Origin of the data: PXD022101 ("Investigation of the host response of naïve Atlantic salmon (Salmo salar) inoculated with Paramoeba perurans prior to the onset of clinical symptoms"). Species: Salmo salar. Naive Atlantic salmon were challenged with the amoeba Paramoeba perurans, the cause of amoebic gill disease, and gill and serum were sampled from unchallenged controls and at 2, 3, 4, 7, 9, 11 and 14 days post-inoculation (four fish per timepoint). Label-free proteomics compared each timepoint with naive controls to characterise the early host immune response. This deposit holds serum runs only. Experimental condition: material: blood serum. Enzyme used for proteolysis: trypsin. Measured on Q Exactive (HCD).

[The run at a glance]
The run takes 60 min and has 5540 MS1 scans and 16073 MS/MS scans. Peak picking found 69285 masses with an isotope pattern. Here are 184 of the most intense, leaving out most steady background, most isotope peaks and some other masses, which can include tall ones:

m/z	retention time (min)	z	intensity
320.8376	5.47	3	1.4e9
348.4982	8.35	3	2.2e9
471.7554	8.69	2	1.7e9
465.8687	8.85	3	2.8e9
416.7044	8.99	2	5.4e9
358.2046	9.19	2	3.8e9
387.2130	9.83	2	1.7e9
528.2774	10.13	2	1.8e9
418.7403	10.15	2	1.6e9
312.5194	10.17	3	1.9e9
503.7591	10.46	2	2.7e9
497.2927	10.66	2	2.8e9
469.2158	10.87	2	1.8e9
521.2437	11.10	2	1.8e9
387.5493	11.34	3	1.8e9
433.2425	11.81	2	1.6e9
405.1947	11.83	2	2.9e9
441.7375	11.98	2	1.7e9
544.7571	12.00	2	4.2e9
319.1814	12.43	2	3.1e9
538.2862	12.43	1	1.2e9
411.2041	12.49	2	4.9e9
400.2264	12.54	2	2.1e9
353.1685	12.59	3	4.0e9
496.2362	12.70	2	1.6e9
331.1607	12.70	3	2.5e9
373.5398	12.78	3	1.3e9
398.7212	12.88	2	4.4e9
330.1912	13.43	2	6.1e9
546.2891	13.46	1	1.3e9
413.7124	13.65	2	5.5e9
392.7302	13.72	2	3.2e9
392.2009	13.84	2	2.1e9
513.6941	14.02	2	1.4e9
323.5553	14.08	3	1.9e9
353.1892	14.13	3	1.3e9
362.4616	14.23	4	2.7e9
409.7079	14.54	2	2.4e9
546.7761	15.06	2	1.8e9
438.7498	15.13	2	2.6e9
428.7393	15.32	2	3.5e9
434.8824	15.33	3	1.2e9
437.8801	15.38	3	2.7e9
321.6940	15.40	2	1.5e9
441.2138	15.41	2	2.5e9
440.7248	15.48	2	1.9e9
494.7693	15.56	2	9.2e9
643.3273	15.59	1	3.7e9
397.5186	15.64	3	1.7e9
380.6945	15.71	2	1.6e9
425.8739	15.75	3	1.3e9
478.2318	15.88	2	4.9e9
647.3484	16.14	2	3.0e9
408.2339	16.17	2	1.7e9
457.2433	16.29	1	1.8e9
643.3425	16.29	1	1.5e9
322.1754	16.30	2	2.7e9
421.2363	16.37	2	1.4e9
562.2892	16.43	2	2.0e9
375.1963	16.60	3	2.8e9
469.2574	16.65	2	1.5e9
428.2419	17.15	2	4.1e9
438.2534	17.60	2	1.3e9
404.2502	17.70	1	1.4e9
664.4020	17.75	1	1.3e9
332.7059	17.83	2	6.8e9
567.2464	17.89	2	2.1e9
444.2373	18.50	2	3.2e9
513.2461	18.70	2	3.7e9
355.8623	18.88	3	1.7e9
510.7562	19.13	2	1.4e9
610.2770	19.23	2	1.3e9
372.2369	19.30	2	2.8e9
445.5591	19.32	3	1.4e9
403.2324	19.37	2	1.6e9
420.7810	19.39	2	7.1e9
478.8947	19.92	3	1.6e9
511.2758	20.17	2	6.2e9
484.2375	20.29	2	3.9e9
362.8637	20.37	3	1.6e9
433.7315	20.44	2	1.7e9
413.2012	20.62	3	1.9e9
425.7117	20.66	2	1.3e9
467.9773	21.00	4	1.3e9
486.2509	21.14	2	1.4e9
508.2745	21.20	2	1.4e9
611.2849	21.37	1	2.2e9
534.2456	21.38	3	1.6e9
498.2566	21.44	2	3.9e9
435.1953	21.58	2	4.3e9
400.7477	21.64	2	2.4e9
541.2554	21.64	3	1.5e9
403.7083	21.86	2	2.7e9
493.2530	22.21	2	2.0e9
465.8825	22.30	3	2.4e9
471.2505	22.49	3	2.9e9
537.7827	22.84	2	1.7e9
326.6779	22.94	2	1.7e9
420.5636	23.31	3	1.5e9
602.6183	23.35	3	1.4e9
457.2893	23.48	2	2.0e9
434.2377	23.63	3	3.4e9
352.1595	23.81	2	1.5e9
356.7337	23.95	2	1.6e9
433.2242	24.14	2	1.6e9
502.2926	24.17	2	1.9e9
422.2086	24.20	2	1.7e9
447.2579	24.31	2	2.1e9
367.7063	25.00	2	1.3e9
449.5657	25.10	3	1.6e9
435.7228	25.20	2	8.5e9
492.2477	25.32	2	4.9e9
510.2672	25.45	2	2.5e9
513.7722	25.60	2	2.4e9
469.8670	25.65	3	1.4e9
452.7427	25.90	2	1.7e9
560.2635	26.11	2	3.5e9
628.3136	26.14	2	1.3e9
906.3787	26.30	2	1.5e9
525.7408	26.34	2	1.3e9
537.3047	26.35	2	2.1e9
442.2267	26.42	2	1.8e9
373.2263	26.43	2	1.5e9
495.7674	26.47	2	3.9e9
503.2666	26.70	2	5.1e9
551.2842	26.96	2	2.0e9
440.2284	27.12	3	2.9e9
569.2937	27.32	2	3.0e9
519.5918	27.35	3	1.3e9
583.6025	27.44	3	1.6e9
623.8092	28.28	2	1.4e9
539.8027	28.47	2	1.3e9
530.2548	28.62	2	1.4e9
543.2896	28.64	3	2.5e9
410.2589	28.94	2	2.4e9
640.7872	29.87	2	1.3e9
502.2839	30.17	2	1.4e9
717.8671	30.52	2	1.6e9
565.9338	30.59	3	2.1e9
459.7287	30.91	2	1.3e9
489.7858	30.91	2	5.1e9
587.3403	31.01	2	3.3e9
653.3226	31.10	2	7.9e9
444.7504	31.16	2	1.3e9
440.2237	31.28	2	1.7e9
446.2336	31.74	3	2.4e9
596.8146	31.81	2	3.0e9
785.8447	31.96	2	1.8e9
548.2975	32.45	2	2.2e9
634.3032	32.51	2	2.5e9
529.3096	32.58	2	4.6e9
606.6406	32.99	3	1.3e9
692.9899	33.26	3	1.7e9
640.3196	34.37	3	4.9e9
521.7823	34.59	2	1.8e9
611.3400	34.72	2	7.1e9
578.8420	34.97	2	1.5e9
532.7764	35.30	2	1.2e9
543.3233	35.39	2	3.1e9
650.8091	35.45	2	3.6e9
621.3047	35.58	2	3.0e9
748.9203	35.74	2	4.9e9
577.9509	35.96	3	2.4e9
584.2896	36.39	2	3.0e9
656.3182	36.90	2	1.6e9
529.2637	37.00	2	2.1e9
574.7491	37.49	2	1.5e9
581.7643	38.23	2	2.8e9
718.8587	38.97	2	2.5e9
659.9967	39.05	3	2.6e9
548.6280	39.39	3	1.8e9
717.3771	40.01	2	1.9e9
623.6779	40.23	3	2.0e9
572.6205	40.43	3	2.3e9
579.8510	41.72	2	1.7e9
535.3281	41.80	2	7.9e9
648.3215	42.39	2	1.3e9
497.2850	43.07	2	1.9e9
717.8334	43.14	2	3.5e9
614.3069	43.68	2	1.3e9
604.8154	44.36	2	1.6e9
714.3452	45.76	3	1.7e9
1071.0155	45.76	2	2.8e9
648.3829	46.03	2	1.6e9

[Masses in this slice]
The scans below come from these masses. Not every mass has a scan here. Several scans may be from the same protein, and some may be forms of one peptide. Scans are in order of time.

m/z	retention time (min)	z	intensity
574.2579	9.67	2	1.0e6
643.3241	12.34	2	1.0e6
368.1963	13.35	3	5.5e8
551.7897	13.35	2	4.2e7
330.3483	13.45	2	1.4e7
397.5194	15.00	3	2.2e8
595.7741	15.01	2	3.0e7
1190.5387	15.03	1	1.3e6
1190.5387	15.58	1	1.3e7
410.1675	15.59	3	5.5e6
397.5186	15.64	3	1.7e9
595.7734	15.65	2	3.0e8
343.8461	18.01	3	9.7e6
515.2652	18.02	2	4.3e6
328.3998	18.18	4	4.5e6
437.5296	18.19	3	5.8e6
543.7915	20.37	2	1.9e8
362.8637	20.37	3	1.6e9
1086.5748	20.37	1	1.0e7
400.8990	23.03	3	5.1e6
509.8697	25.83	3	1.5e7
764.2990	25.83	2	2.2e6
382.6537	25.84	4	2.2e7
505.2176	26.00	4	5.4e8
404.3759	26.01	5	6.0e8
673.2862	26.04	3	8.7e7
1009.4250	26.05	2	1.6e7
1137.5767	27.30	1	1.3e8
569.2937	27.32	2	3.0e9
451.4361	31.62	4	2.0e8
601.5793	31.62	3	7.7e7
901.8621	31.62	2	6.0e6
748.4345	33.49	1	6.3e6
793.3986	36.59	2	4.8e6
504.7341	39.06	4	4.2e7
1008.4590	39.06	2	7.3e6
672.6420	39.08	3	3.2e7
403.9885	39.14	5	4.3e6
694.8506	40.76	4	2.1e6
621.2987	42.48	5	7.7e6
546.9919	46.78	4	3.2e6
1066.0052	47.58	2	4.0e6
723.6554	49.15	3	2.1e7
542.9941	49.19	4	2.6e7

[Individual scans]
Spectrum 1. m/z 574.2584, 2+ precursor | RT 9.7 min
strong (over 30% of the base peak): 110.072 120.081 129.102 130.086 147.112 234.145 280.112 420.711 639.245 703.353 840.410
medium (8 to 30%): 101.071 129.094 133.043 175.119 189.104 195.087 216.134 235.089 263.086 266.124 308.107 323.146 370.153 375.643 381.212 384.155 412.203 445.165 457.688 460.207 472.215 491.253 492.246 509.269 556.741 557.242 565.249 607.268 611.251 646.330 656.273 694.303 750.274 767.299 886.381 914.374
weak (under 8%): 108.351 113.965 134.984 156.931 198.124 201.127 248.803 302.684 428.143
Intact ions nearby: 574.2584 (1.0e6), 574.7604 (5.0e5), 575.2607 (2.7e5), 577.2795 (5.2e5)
Peptide matches: {"C[Carbamidomethyl]FHGHQFSK": 0.99}
Fragment matches: immonium H 110.07, a2 280.11, y1-H2O 129.10, y2 234.15, y7(2+) 420.71, y1 147.11, y1-NH3 130.09, y6 703.35, immonium F 120.08, y7 840.41, b5 639.25, y2-H2O 216.13, b6(2+) 384.16, b3 445.17, HG internal 195.09, p-H2O(2+) 565.25, a5 611.25, y3 381.21, b6 767.30, a1 133.04, GHQ internal 323.15, y5 646.33, b7(2+) 457.69, y4-NH3 492.25, y4 509.27, immonium Q 101.07, b6-NH3(2+) 375.64, b7 914.37, b2 308.11, a7 886.38, HQ internal 266.12, HGHQ internal 460.21, b6-NH3 750.27

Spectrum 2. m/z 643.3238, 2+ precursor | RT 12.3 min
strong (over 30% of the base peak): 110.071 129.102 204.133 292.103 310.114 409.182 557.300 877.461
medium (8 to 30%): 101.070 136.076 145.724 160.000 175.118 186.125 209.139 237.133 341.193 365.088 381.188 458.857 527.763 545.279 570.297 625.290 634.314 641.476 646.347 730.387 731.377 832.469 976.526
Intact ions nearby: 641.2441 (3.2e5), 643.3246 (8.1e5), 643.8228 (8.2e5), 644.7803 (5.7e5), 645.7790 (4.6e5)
Peptide matches: {"GDHVFK[Carbamidomethyl]GFHGK": 0.75, "something unlisted": 0.25}
Fragment matches: b3 310.11, immonium H 110.07, b3-H2O 292.10, y2 204.13, y7 877.46, y1-H2O 129.10, b4 409.18, y9(2+) 557.30, y3 341.19, HV-CO internal 209.14, y5 545.28, y8 976.53, HV internal 237.13, p-H2O(2+) 634.31, a4 381.19, y2-H2O 186.13, y6 730.39

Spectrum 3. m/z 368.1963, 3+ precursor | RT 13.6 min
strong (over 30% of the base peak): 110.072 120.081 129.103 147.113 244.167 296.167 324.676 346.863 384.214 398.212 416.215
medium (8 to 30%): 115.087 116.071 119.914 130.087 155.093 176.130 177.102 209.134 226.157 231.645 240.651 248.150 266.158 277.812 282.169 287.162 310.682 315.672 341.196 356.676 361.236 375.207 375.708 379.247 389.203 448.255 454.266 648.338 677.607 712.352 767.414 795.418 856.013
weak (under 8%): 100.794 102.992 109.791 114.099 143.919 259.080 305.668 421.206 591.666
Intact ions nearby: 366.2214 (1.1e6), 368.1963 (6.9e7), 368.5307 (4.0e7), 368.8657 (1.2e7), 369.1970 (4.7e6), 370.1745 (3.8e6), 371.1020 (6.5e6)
Peptide matches: {"HKLEM[Oxidation]GFPK": 0.99}
Fragment matches: y2 244.17, y1-H2O 129.10, immonium H 110.07, immonium F 120.08, p-CH4SO(3+) 346.86, y1 147.11, y1-NH3 130.09, y4 448.26, b2 266.16, b2-H2O 248.15, b7-CH4SO 795.42, b3-H2O 361.24, y2-H2O 226.16, b3 379.25, b6(2+) 356.68, b6 712.35, b7-H2O(2+) 421.21

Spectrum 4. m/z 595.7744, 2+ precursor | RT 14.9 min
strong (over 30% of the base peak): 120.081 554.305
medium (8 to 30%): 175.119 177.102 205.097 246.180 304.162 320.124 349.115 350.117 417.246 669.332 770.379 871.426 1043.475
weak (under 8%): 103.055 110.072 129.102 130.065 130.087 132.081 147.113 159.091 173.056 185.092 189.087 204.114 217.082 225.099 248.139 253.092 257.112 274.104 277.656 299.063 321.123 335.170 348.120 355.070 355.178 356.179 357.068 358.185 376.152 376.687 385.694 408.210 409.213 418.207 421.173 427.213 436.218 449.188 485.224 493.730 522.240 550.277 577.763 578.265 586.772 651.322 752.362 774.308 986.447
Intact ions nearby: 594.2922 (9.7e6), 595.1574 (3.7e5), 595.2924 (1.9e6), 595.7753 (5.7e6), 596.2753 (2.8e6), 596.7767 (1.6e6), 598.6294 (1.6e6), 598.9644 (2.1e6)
Peptide matches: {"FGDTTDHIER": 0.99}
Fragment matches: immonium F 120.08, y4 554.31, y5 669.33, y1 175.12, b2 205.10, y6 770.38, b3 320.12, a2 177.10, y2 304.16, y3 417.25, y7 871.43, y9 1043.48, y5(2+) 335.17, y7(2+) 436.22, y6(2+) 385.69, DT-CO internal 189.09, y9(2+) 522.24, y6-H2O(2+) 376.69, DT internal 217.08, y7-H2O(2+) 427.21, y8 986.45, immonium H 110.07, GDT internal 274.10, y5-H2O 651.32, p-H2O(2+) 586.77, b4 421.17, b7 774.31, y6-H2O 752.36, y8(2+) 493.73, DH internal 253.09, GD internal 173.06, DH-CO internal 225.10

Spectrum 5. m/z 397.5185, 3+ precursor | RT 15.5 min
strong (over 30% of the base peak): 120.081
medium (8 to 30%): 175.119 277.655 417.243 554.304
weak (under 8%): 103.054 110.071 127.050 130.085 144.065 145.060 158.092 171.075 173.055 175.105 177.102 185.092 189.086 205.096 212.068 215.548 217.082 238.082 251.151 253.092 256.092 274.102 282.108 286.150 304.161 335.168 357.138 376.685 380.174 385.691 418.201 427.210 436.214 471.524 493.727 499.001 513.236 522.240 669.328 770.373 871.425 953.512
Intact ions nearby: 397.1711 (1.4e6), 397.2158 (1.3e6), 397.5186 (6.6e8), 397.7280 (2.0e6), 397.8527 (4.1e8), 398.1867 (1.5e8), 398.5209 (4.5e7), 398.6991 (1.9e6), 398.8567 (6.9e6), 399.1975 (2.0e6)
The same neutral mass as scan 4, in a different charge state. The peaks in common include scan 4's y5, y5(2+), y6, y6(2+), y7, y7(2+), y8(2+) and y9(2+).
Peptide matches: {"FGDTTDHIER": 0.99}
Fragment matches: immonium F 120.08, y1 175.12, y4 554.30, y4(2+) 277.66, y3 417.24, y5 669.33, y2 304.16, immonium H 110.07, y9(2+) 522.24, y7(2+) 436.21, a2 177.10, y6(2+) 385.69, y5(2+) 335.17, y6 770.37, DT internal 217.08, y7-H2O(2+) 427.21, DT-CO internal 189.09, GD internal 173.06, GDT internal 274.10, y6-H2O(2+) 376.69, y7 871.43, GD-CO internal 145.06, b2 205.10, DH internal 253.09, HI internal 251.15, y8(2+) 493.73, y9-H2O(2+) 513.24, GDT-H2O internal 256.09, y1-NH3 158.09, y2-H2O 286.15

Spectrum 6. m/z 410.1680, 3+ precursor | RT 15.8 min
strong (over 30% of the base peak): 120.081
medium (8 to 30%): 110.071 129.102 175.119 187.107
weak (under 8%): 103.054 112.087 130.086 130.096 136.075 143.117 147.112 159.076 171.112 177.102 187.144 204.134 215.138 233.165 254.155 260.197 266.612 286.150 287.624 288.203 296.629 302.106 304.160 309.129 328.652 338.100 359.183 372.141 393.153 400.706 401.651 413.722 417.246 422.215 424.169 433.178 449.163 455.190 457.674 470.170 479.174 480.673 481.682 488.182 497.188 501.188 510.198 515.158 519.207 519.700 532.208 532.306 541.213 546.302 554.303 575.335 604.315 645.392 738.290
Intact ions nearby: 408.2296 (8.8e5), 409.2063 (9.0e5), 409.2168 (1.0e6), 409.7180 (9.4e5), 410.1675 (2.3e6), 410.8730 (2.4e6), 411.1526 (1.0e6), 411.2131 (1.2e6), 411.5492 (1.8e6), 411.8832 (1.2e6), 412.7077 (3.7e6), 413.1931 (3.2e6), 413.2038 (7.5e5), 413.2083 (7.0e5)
Relative to scan 4, the neutral mass is about 37.95 Da heavier. The peaks in common include that scan's y1, y2, y3 and y4. Moved by the same mass, divided by the ion's charge: that scan's y7(2+) to 455.19, y9(2+) to 541.21.
Peptide matches: {"FGDTTDHIER with a calcium ion in place of two protons (+37.947 Da) (unlocalised)": 0.90}
Fragment matches: immonium F 120.08, y1 175.12, immonium H 110.07, y4 554.30, y3 417.25, y2 304.16, immonium R-NH3 112.09, a2 177.10, y9(2+) 541.21, y9-H2O(2+) 532.21, y2-H2O 286.15, y7(2+) 455.19

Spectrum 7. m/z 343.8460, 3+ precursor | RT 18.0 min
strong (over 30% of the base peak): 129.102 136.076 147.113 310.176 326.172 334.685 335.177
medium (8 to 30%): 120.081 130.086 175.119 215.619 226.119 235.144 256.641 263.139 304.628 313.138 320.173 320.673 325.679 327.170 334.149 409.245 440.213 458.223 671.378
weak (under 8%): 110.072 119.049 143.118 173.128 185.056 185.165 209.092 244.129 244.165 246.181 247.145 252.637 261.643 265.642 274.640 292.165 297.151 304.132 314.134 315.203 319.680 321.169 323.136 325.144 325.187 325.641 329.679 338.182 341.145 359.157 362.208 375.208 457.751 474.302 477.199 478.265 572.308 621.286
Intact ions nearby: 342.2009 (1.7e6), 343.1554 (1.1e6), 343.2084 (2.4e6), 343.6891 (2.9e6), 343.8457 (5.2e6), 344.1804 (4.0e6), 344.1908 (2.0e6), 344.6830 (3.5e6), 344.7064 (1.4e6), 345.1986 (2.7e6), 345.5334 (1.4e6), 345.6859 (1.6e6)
Peptide matches: {"DDKVYVYK": 0.99}
Fragment matches: immonium Y 136.08, y1-H2O 129.10, y1 147.11, y2 310.18, y1-NH3 130.09, b4 458.22, y3 409.25, y5 671.38, b4-H2O 440.21, y4 572.31, y2-H2O 292.17, b3 359.16, b5 621.29, y7(2+) 457.75, b3-H2O 341.15, VYV internal 362.21

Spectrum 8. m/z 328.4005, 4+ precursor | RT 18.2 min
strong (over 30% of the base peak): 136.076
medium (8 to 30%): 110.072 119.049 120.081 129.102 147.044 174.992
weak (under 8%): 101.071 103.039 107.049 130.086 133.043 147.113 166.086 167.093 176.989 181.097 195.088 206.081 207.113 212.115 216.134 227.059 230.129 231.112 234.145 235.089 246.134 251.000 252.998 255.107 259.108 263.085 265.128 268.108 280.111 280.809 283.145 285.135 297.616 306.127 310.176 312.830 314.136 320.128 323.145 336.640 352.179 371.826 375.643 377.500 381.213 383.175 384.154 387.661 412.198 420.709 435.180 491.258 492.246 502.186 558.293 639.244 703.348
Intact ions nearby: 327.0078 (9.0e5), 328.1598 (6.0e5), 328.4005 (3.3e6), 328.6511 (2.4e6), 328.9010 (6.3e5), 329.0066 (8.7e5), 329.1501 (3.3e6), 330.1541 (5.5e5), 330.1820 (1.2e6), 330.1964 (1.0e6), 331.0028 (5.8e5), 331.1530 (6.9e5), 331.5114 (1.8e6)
Compared with scan 1, the neutral mass is about 163.07 Da heavier. Recurring here: scan 1's y1, y2, y3, y6 and y7(2+).
Peptide matches: {"YC[Carbamidomethyl]FHGHQFSK": 0.90}
Fragment matches: immonium Y 136.08, immonium F 120.08, immonium H 110.07, y1-H2O 129.10, y1 147.11, y1-NH3 130.09, y2 234.15, HG internal 195.09, immonium C(cam) 133.04, y7(2+) 420.71, immonium Q 101.07, HG-CO internal 167.09, y4-NH3 492.25, y2-H2O 216.13, FH internal 285.14, y3 381.21, GHQ internal 323.15, y7-NH3(2+) 412.20, y4-H2O(2+) 246.13, y6 703.35, y9(3+) 383.18, y6(2+) 352.18, y7(3+) 280.81, y4-H2O 491.26, b6(3+) 268.11, C[Carbamidomethyl]FHG internal 502.19

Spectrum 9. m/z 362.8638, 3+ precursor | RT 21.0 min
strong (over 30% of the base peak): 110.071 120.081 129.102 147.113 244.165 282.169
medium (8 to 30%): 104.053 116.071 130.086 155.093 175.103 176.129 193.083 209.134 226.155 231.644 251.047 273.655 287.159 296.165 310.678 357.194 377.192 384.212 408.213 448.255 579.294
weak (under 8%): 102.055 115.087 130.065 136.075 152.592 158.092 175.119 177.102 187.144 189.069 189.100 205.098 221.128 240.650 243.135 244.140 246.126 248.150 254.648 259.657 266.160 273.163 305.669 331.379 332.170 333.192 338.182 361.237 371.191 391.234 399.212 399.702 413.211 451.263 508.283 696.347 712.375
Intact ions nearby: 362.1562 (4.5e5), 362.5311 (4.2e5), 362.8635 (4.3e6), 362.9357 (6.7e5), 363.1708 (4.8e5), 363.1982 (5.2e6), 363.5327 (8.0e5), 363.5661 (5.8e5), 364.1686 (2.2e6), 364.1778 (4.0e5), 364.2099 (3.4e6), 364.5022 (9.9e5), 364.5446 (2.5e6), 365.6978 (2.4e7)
Compared with scan 3, the neutral mass is about 16.00 Da lighter. The peaks in common include scan 3's b2, y1, y2 and y4. Moved by the same mass: scan 3's b6 to 696.35.
Peptide matches: {"HKLEMGFPK": 0.99}
Fragment matches: y2 244.17, immonium F 120.08, immonium H 110.07, y1-H2O 129.10, y1 147.11, y1-NH3 130.09, immonium M 104.05, y4 448.26, y2-H2O 226.16, y5 579.29, b2 266.16, GF-CO internal 177.10, b6 696.35, b3-H2O 361.24, b4 508.28, b2-H2O 248.15, MG internal 189.07, LE internal 243.14, immonium E 102.06, y3 391.23, GF internal 205.10, b4(2+) 254.65, b7-H2O(2+) 413.21

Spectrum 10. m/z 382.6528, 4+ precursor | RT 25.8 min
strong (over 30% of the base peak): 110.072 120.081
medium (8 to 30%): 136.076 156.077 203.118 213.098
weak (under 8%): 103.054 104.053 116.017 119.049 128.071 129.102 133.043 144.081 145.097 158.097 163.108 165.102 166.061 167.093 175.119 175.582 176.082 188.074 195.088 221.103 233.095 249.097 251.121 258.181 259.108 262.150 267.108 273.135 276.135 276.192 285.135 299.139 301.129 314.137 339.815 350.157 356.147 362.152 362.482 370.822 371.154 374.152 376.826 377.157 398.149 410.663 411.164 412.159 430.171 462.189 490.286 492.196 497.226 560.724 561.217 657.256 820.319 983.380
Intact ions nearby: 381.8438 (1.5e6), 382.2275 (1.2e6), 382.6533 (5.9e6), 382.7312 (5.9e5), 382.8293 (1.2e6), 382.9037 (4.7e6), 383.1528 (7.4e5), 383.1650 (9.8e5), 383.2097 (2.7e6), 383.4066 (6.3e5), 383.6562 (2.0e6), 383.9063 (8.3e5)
Peptide matches: {"FMEHYYC[Carbamidomethyl]FHGH": 0.99}
Fragment matches: immonium F 120.08, immonium H 110.07, immonium Y 136.08, y2 213.10, y1 156.08, immonium M 104.05, EH-H2O internal 249.10, y2-H2O 195.09, y3 350.16, y8(3+) 374.15, immonium C(cam) 133.04, EH internal 267.11, y5 657.26, HY internal 301.13, y4 497.23, y6 820.32, MEH internal 398.15, a2 251.12, HY-CO internal 273.14, y3(2+) 175.58, FH internal 285.14, y7(2+) 492.20, EHY-H2O internal 412.16, EHY internal 430.17, y8(2+) 560.72, y6(2+) 410.66, y7 983.38

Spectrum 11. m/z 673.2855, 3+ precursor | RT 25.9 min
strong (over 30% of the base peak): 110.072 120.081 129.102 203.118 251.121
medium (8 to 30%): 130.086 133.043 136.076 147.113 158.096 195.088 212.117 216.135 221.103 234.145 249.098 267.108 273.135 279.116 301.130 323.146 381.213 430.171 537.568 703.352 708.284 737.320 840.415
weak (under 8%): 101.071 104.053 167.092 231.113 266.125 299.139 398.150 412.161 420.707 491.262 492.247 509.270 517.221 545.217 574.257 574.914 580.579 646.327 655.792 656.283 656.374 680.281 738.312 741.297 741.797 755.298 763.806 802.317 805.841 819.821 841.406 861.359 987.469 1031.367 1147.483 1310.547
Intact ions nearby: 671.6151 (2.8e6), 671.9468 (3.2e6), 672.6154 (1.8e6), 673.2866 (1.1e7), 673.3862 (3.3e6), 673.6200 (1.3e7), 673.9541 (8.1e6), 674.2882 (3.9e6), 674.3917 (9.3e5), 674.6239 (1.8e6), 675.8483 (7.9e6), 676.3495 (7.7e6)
Relative to scan 10, this peptide measures about 490.25 Da heavier. Moved by the same mass, divided by the ion's charge: scan 10's y1 to 646.33 (y5 here), y2 to 703.35 (y6 here), y3 to 840.42 (y7 here), y3(2+) to 420.71 (y7(2+) here), y4 to 987.47 (y8 here).
Peptide matches: {"FMEHYYC[Carbamidomethyl]FHGHQFSK": 0.99}
Fragment matches: immonium H 110.07, immonium F 120.08, a2 251.12, y1-H2O 129.10, y2 234.15, EH-H2O internal 249.10, y1 147.11, y6 703.35, y1-NH3 130.09, EH internal 267.11, immonium Y 136.08, b2 279.12, y3 381.21, HY-CO internal 273.14, HY internal 301.13, y11(2+) 737.32, y12(3+) 537.57, y2-H2O 216.14, EHY internal 430.17, y7 840.42, HG internal 195.09, immonium C(cam) 133.04, GHQ internal 323.15, b5 708.28, y10(2+) 655.79, immonium M 104.05, a5 680.28, y12(2+) 805.84, a4 517.22, b4 545.22, y4-NH3 492.25, y5 646.33, immonium Q 101.07, MEH internal 398.15, y8 987.47, HG-CO internal 167.09, HQ internal 266.13, y4-H2O 491.26, y7(2+) 420.71, EHY-H2O internal 412.16, y13-H2O(2+) 861.36, b7 1031.37, y9(2+) 574.26, y4 509.27, b11(2+) 755.30

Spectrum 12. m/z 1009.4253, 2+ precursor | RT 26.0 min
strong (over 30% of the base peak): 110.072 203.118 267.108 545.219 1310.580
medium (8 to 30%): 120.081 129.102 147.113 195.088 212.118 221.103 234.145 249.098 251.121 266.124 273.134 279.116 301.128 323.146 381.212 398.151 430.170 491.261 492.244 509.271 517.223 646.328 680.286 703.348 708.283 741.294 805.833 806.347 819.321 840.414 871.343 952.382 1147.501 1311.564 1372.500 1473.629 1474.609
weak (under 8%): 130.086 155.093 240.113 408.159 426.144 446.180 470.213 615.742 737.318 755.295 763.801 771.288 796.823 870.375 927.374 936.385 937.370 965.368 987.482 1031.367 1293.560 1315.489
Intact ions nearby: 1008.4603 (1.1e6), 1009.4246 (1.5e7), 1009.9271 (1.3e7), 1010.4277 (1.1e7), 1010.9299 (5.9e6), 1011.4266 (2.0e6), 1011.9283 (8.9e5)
Same neutral mass as scan 11, in a different charge state and at about the same time. The peaks in common include that scan's y2, y3, y4, y5, y6, y7, y8 and y11(2+).
Peptide matches: {"FMEHYYC[Carbamidomethyl]FHGHQFSK": 0.99}
Fragment matches: immonium H 110.07, b4 545.22, y10 1310.58, EH internal 267.11, a2 251.12, a4 517.22, a5 680.29, EH-H2O internal 249.10, y6 703.35, b5 708.28, HY internal 301.13, y2 234.15, y4-NH3 492.24, y3 381.21, GHQ internal 323.15, HY-CO internal 273.13, HG internal 195.09, b12(2+) 819.32, y11 1473.63, y4 509.27, y7 840.41, y1-H2O 129.10, b2 279.12, immonium F 120.08, y1 147.11, y5 646.33, y4-H2O 491.26, HQ internal 266.12, EHY internal 430.17, b6 871.34, MEH internal 398.15, y9 1147.50, b10 1372.50, b9 1315.49, b14-H2O(2+) 927.37, GHQF internal 470.21, b7 1031.37, b11(2+) 755.30, y1-NH3 130.09, y13(2+) 870.38, y8 987.48, b14(2+) 936.39, y10-NH3 1293.56, y11(2+) 737.32, b3 408.16

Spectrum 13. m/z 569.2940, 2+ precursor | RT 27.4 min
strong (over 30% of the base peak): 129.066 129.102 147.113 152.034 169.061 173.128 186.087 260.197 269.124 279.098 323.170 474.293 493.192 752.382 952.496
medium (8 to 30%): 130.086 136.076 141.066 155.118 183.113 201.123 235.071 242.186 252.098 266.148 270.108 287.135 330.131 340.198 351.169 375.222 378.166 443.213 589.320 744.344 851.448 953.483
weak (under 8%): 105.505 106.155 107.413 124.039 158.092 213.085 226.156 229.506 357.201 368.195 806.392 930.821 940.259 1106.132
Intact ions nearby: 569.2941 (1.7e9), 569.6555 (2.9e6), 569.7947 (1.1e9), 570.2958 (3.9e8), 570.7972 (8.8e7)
Peptide matches: {"GQTVYDVDLK": 0.99}
Fragment matches: y6 752.38, b2-NH3 169.06, b2 186.09, y2 260.20, b3-H2O 269.12, TV-CO internal 173.13, y1 147.11, y1-H2O 129.10, y4 474.29, y8 952.50, YD internal 279.10, YDVD internal 493.19, y3 375.22, immonium Y 136.08, b3 287.14, b3-NH3 270.11, y5 589.32, y7 851.45, TV internal 201.12, VYD internal 378.17, y1-NH3 130.09, DVD internal 330.13, TV-H2O internal 183.11, y2-H2O 242.19, DVDL internal 443.21, b4-H2O 368.20, a2 158.09

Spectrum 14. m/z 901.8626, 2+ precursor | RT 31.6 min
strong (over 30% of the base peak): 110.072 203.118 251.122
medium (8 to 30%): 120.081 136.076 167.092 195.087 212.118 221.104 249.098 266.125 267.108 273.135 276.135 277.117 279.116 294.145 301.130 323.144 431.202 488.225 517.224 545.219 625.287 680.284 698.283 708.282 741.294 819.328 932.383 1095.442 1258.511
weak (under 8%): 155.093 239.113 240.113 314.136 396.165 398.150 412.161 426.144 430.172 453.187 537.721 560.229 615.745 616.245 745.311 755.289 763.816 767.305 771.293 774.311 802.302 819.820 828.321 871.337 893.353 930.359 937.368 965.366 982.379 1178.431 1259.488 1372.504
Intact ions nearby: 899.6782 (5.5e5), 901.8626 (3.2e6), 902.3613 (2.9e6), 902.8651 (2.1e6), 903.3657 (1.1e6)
Compared with scan 11, the neutral mass is about 215.12 Da lighter. The peaks in common include scan 11's b2, b4, b5 and b11(2+). Moved by the same mass, divided by the ion's charge: that scan's y4 to 294.15 (y2 here), y5 to 431.20 (y3 here), y6 to 488.23 (y4 here), y7 to 625.29 (y5 here), y12(2+) to 698.28 (y10(2+) here).
Peptide matches: {"FMEHYYC[Carbamidomethyl]FHGHQF": 0.99}
Fragment matches: immonium H 110.07, a2 251.12, HG internal 195.09, EH internal 267.11, y2-H2O 276.14, y8 1095.44, EH-H2O internal 249.10, a5 680.28, a4 517.22, b5 708.28, y2-NH3 277.12, b4 545.22, y9 1258.51, HQ internal 266.13, immonium F 120.08, HY internal 301.13, b2 279.12, y3 431.20, y4 488.23, y2 294.15, y5 625.29, HY-CO internal 273.14, GHQ internal 323.14, y7 932.38, b12(2+) 819.33, y10(2+) 698.28, immonium Y 136.08, HG-CO internal 167.09, y12(2+) 828.32, b6 871.34, MEH internal 398.15, b11(2+) 755.29, b10 1372.50, y12-NH3(2+) 819.82, EHY internal 430.17, b8 1178.43, EH-CO internal 239.11, p-NH3(2+) 893.35, EHY-H2O internal 412.16

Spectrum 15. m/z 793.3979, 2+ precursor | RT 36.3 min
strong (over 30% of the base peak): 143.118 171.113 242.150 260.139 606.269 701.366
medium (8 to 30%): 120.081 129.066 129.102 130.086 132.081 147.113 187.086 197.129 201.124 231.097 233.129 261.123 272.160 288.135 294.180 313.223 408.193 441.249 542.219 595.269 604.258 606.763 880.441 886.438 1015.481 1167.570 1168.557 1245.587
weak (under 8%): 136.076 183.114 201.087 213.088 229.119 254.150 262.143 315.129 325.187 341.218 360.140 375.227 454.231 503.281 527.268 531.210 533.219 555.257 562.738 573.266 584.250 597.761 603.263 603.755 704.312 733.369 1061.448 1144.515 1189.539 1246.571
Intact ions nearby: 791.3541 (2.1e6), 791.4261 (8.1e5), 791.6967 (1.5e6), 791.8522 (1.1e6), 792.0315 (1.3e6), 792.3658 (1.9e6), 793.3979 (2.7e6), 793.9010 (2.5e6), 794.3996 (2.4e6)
Peptide matches: {"AVAVTEEGQPYFFK": 0.99}
Fragment matches: b3 242.15, b2 171.11, a2 143.12, y5 701.37, y10 1245.59, y1-H2O 129.10, y1 147.11, y2 294.18, immonium F 120.08, a4 313.22, PY internal 261.12, y3 441.25, y7 886.44, TE internal 231.10, y1-NH3 130.09, y8 1015.48, VT internal 201.12, PY-CO internal 233.13, AVT internal 272.16, PYF internal 408.19, y9 1144.52, b4 341.22, AVT-H2O internal 254.15, TE-H2O internal 213.09, PYFF internal 555.26, immonium Y 136.08, TEE internal 360.14, EGQ internal 315.13, VT-H2O internal 183.11

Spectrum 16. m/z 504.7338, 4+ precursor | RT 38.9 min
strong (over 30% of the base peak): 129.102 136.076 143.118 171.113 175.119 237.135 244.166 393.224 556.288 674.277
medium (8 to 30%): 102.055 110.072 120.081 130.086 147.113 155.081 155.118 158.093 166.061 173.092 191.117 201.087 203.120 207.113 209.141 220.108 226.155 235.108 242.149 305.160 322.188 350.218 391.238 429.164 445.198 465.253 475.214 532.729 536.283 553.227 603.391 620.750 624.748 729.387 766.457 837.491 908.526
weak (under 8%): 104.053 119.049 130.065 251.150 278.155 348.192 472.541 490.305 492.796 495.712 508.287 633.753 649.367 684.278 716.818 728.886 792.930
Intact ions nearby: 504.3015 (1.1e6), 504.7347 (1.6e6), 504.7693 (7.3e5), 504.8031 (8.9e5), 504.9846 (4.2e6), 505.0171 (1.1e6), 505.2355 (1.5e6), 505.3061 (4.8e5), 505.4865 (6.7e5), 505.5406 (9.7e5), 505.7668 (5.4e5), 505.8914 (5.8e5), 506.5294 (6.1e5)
Peptide matches: {"VHLDAITSDDAGNIYAFR plus a calcium ion in place of two protons (+37.947 Da), site not determined": 0.90}
Fragment matches: immonium Y 136.08, y3 393.22, y4 556.29, b2 237.14, y1 175.12, b13(2+) 674.28, immonium F 120.08, b5 536.28, immonium H 110.07, y2 322.19, b3 350.22, b10(2+) 553.23, YA-CO internal 207.11, y11-H2O(2+) 624.75, y2-NH3 305.16, a2 209.14, YA internal 235.11, y1-NH3 158.09, HL internal 251.15, y11(2+) 633.75, b6 649.37, y12(2+) 684.28, b9(2+) 495.71, a5 508.29, IYA internal 348.19

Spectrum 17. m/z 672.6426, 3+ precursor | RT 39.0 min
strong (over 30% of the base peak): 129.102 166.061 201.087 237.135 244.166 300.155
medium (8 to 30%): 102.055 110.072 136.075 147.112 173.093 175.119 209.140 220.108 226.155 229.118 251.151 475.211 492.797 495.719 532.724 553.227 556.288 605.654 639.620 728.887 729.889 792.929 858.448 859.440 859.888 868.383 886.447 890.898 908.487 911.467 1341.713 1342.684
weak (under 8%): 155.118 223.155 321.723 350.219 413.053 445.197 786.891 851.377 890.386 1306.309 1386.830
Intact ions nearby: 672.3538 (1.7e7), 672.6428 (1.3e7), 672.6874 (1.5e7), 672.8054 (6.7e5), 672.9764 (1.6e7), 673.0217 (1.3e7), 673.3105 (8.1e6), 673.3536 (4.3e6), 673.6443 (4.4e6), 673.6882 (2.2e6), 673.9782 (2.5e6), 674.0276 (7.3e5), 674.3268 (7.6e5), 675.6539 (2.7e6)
Peptide matches: {"VHLDAITSDDAGNIYAFR with a calcium ion in place of two protons (+37.947 Da) (unlocalised)": 0.40, "something unlisted": 0.60}
Fragment matches: b2 237.14, LDA internal 300.16, immonium H 110.07, a2 209.14, y1 175.12, immonium Y 136.08, y8 911.47, y17(3+) 639.62, b10(2+) 553.23, y9(2+) 532.72, y4 556.29, b3 350.22, y16(2+) 890.39

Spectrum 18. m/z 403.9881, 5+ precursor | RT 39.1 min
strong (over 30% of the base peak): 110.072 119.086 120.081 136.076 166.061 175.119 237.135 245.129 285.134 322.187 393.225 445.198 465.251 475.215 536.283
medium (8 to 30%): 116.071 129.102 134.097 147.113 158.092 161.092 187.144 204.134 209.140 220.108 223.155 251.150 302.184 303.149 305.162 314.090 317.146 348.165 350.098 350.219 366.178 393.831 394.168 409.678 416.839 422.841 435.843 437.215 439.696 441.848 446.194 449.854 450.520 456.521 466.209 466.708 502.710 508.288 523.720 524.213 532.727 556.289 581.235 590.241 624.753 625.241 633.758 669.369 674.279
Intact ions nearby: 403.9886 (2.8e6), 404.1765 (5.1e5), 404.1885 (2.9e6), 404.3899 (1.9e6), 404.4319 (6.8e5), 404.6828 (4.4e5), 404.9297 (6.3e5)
Peptide matches: unknown

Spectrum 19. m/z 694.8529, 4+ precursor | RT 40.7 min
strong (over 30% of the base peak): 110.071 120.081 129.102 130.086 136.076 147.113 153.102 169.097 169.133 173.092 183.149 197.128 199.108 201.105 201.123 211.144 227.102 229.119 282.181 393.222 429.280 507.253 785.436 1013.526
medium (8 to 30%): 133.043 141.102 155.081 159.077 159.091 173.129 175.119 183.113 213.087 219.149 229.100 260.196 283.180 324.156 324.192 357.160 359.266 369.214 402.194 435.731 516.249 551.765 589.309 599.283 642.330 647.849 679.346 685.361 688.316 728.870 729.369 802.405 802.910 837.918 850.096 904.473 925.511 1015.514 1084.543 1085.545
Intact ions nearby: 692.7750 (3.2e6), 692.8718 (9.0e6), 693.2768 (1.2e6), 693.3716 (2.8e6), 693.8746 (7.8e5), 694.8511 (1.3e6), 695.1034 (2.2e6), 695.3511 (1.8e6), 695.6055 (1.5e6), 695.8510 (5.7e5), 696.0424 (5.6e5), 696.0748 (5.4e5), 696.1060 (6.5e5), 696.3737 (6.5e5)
Peptide matches: {"EVLGVEGPIDAAFVC[Carbamidomethyl]QDHHIAHVIK with a sodium ion in place of a proton (+21.982 Da); the site is not settled": 0.40, "something unlisted": 0.60}
Fragment matches: a2 201.12, immonium F 120.08, y1-H2O 129.10, immonium H 110.07, y1 147.11, b2 229.12, y1-NH3 130.09, y11(2+) 679.35, y2 260.20, y13(2+)+i 802.91, b7-H2O 688.32, y12(2+)+i 729.37, y13(2+) 802.41, y12(2+) 728.87, b11-H2O+i 1085.55, immonium C(cam) 133.04, y14(2+) 837.92, b11-H2O 1084.54, y23(3+) 850.10, y3 359.27, b3-H2O 324.19

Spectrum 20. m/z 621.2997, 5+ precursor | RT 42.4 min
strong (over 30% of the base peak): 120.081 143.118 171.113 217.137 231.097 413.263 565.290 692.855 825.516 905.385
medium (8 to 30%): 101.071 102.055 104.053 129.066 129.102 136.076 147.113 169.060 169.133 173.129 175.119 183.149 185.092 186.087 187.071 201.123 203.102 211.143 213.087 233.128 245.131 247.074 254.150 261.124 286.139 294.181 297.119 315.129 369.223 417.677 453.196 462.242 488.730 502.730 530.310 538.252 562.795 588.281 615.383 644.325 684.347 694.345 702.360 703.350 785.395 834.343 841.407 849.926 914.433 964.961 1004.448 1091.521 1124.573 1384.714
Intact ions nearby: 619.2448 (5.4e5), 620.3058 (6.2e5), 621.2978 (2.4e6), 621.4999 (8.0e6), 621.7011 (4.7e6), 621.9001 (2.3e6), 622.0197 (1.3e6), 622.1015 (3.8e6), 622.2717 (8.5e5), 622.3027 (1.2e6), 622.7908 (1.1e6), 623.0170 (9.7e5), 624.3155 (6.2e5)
Peptide matches: {"C[Carbamidomethyl]KGLEMDAVAVTEEGQPYFFKGDHVFK": 0.99}
Fragment matches: y11(2+) 692.86, b8 905.39, immonium F 120.08, y1-H2O 129.10, y2 294.18, immonium Y 136.08, immonium E 102.06, immonium M 104.05, b8(2+) 453.20, b5 588.28, y1 147.11, b7(2+) 417.68, y6 702.36, y6-H2O 684.35, y14(2+) 849.93, y4 530.31, y16(2+) 964.96, immonium Q 101.07, y11 1384.71, EGQ-H2O internal 297.12, EGQ internal 315.13, y11(3+) 462.24, b7 834.34, y15(2+) 914.43, y10(2+) 644.33, y13(2+) 785.40, y9(2+) 562.80, b9 1004.45, b9(2+) 502.73, y9 1124.57, b10(2+) 538.25, DAV internal 286.14, y14-NH3(2+) 841.41

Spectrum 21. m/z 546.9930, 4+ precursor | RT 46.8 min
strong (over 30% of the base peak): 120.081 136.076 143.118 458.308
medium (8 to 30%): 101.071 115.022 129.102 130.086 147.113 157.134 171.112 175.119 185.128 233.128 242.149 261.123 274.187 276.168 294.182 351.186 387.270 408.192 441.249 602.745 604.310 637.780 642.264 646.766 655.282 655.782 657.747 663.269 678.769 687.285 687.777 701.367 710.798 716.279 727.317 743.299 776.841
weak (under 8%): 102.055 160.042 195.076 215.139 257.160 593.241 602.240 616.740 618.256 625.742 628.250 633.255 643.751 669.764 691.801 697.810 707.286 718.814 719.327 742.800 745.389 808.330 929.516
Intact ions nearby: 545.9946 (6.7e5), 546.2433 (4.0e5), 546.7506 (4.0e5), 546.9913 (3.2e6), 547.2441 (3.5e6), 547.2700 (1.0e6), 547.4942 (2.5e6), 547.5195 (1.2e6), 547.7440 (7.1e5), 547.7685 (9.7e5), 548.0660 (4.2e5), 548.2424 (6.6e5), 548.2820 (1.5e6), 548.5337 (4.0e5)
Against scan 15, this peptide measures about 599.16 Da heavier. Shared peaks include scan 15's y1, y2, y3 and y5.
Peptide matches: {"GLEM[Oxidation]DAVAVTEEGQPYFFK plus a calcium ion in place of two protons (+37.947 Da), site not determined": 0.90}
Fragment matches: a2 143.12, immonium Y 136.08, immonium F 120.08, y5 701.37, PY internal 261.12, y1 147.11, y1-H2O 129.10, b2 171.11, PY-CO internal 233.13, y12(2+) 727.32, y5(2+) 351.19, y3 441.25, y2 294.18, immonium Q 101.07, y1-NH3 130.09, PYF internal 408.19, y4 604.31, y10(2+) 642.26, y13(2+) 776.84, AVA internal 242.15, y12-NH3(2+) 718.81, b6 633.26, y11(2+) 691.80, immonium E 102.06

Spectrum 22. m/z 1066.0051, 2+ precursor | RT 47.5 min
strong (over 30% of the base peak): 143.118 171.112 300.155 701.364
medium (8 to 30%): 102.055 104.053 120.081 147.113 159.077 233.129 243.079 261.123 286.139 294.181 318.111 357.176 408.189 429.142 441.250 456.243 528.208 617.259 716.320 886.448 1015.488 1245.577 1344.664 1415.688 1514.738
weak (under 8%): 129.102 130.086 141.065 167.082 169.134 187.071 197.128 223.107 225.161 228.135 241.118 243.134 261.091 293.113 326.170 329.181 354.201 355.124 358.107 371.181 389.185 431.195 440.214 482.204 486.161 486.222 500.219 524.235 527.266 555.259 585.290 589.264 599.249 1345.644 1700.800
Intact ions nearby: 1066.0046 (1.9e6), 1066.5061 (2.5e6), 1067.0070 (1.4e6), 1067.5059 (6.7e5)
Compared with scan 15, this peptide measures about 545.21 Da heavier. Recurring here: that scan's y1, y2, y3, y5 and y8. Shifted by that mass: scan 15's b2 to 716.32 (b7 here).
Peptide matches: {"GLEMDAVAVTEEGQPYFFK": 0.99}
Fragment matches: b2 171.11, a2 143.12, b3 300.16, y5 701.36, y12 1415.69, b12 1245.58, y2 294.18, y3 441.25, DAVA internal 357.18, PY internal 261.12, PYF internal 408.19, DAV internal 286.14, y13 1514.74, y1 147.11, PY-CO internal 233.13, DA-CO internal 159.08, b6 617.26, immonium E 102.06, EM-H2O internal 243.08, MDA internal 318.11, immonium M 104.05, immonium F 120.08, y8 1015.49, b5-H2O 528.21, b7 716.32, y1-H2O 129.10, b6-H2O 599.25, LE internal 243.13, y1-NH3 130.09, a6 589.26, EM internal 261.09, DA internal 187.07, b4 431.20, y15 1700.80, PYFF internal 555.26

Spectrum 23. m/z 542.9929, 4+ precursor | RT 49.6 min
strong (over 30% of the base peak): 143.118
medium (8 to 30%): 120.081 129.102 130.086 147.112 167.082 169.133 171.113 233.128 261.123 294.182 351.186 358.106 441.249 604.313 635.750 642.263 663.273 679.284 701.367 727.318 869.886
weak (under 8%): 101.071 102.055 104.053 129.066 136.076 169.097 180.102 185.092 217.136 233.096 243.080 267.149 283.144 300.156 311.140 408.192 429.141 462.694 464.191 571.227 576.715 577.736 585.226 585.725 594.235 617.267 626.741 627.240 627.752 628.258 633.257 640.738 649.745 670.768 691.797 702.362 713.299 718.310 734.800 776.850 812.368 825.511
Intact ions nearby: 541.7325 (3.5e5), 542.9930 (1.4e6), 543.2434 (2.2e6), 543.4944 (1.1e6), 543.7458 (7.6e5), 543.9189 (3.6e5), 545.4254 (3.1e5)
Relative to scan 21, the neutral mass is about 16.00 Da lighter. Shared peaks include scan 21's y3, y4, y5, y5(2+), y10(2+), y11(2+), y12(2+) and y13(2+). Moved by the same mass: that scan's b6 to 617.27.
Peptide matches: {"GLEMDAVAVTEEGQPYFFK + a calcium ion in place of two protons (+37.947 Da) (site open)": 0.90}
Fragment matches: a2 143.12, b2 171.11, y5 701.37, y5(2+) 351.19, immonium F 120.08, y12(2+) 727.32, y1 147.11, y10(2+) 642.26, PY internal 261.12, y1-H2O 129.10, y3 441.25, y2 294.18, y4 604.31, PY-CO internal 233.13, y15(2+) 869.89, y1-NH3 130.09, immonium E 102.06, immonium Y 136.08, y12-H2O(2+) 718.31, y11(2+) 691.80, PYF internal 408.19, y14(2+) 812.37, b6 617.27, y13(2+) 776.85, y10-H2O(2+) 633.26, immonium Q 101.07, immonium M 104.05, YF-CO internal 283.14, YF internal 311.14, b3 300.16

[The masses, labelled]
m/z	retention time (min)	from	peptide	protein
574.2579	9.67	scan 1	C[Carbamidomethyl]FHGHQFSK	hpxa
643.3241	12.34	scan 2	GDHVFK[Carbamidomethyl]GFHGK (uncertain)	hpxa, if the peptide is right
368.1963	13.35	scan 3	HKLEM[Oxidation]GFPK	hpxa
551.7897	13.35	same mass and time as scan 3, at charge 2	HKLEM[Oxidation]GFPK	hpxa
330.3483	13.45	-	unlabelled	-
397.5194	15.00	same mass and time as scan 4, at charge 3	FGDTTDHIER	hpxa
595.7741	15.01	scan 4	FGDTTDHIER	hpxa
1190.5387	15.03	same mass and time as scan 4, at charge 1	FGDTTDHIER	hpxa
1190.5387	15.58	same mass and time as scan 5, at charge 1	FGDTTDHIER	hpxa
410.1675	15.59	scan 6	FGDTTDHIER with a calcium ion in place of two protons (+37.947 Da); the site is not settled	hpxa
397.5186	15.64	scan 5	FGDTTDHIER	hpxa
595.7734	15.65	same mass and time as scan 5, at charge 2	FGDTTDHIER	hpxa
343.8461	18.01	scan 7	DDKVYVYK	hpxa
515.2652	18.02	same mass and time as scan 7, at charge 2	DDKVYVYK	hpxa
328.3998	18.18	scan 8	YC[Carbamidomethyl]FHGHQFSK	hpxa
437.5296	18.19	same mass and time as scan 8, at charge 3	YC[Carbamidomethyl]FHGHQFSK	hpxa
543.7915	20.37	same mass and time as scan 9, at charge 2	HKLEMGFPK	hpxa
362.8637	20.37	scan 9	HKLEMGFPK	hpxa
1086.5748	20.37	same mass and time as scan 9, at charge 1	HKLEMGFPK	hpxa
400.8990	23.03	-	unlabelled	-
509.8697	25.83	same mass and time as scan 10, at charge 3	FMEHYYC[Carbamidomethyl]FHGH	hpxa
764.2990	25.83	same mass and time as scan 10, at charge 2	FMEHYYC[Carbamidomethyl]FHGH	hpxa
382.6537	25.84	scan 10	FMEHYYC[Carbamidomethyl]FHGH	hpxa
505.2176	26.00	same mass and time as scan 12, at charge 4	FMEHYYC[Carbamidomethyl]FHGHQFSK	hpxa
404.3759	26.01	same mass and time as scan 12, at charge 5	FMEHYYC[Carbamidomethyl]FHGHQFSK	hpxa
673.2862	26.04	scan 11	FMEHYYC[Carbamidomethyl]FHGHQFSK	hpxa
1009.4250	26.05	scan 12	FMEHYYC[Carbamidomethyl]FHGHQFSK	hpxa
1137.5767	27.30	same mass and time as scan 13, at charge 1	GQTVYDVDLK	hpxa
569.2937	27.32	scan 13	GQTVYDVDLK	hpxa
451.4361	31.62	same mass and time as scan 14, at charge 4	FMEHYYC[Carbamidomethyl]FHGHQF	hpxa
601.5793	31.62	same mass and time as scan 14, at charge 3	FMEHYYC[Carbamidomethyl]FHGHQF	hpxa
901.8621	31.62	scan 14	FMEHYYC[Carbamidomethyl]FHGHQF	hpxa
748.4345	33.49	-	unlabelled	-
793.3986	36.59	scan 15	AVAVTEEGQPYFFK	hpxa
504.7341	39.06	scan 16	VHLDAITSDDAGNIYAFR, carrying a calcium ion in place of two protons (+37.947 Da) at an undetermined site	hpxa
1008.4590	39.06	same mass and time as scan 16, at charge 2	VHLDAITSDDAGNIYAFR with a calcium ion in place of two protons (+37.947 Da); the site is not settled	hpxa
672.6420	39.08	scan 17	VHLDAITSDDAGNIYAFR and a calcium ion in place of two protons (+37.947 Da), position not fixed by the fragments (only a guess)	hpxa, if the peptide is right
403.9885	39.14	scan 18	unlabelled	-
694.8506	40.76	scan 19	EVLGVEGPIDAAFVC[Carbamidomethyl]QDHHIAHVIK with a sodium ion in place of a proton (+21.982 Da); the site is not settled (only a guess)	hpxa, if the peptide is right
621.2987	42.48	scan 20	C[Carbamidomethyl]KGLEMDAVAVTEEGQPYFFKGDHVFK	hpxa
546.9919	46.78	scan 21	GLEM[Oxidation]DAVAVTEEGQPYFFK, carrying a calcium ion in place of two protons (+37.947 Da) at an undetermined site	hpxa
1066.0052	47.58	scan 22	GLEMDAVAVTEEGQPYFFK	hpxa
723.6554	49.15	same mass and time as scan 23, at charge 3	GLEMDAVAVTEEGQPYFFK with a calcium ion in place of two protons (+37.947 Da) (unlocalised)	hpxa
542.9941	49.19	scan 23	GLEMDAVAVTEEGQPYFFK and a calcium ion in place of two protons (+37.947 Da), position not fixed by the fragments	hpxa

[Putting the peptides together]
- Scans 1, 3, 4, 5, 6, 7, 8, 9, 10, 11, 12, 13, 14, 15, 16, 20, 21, 22 and 23: 13 peptides of Hemopexin (hpxa, A0A1S3PQV6). These scans cover residues 52-78, 135-143, 207-221, 247-256, 262-279, 324-331 and 373-382 of its 448 residues. Scans 2, 17 and 19 may belong here too.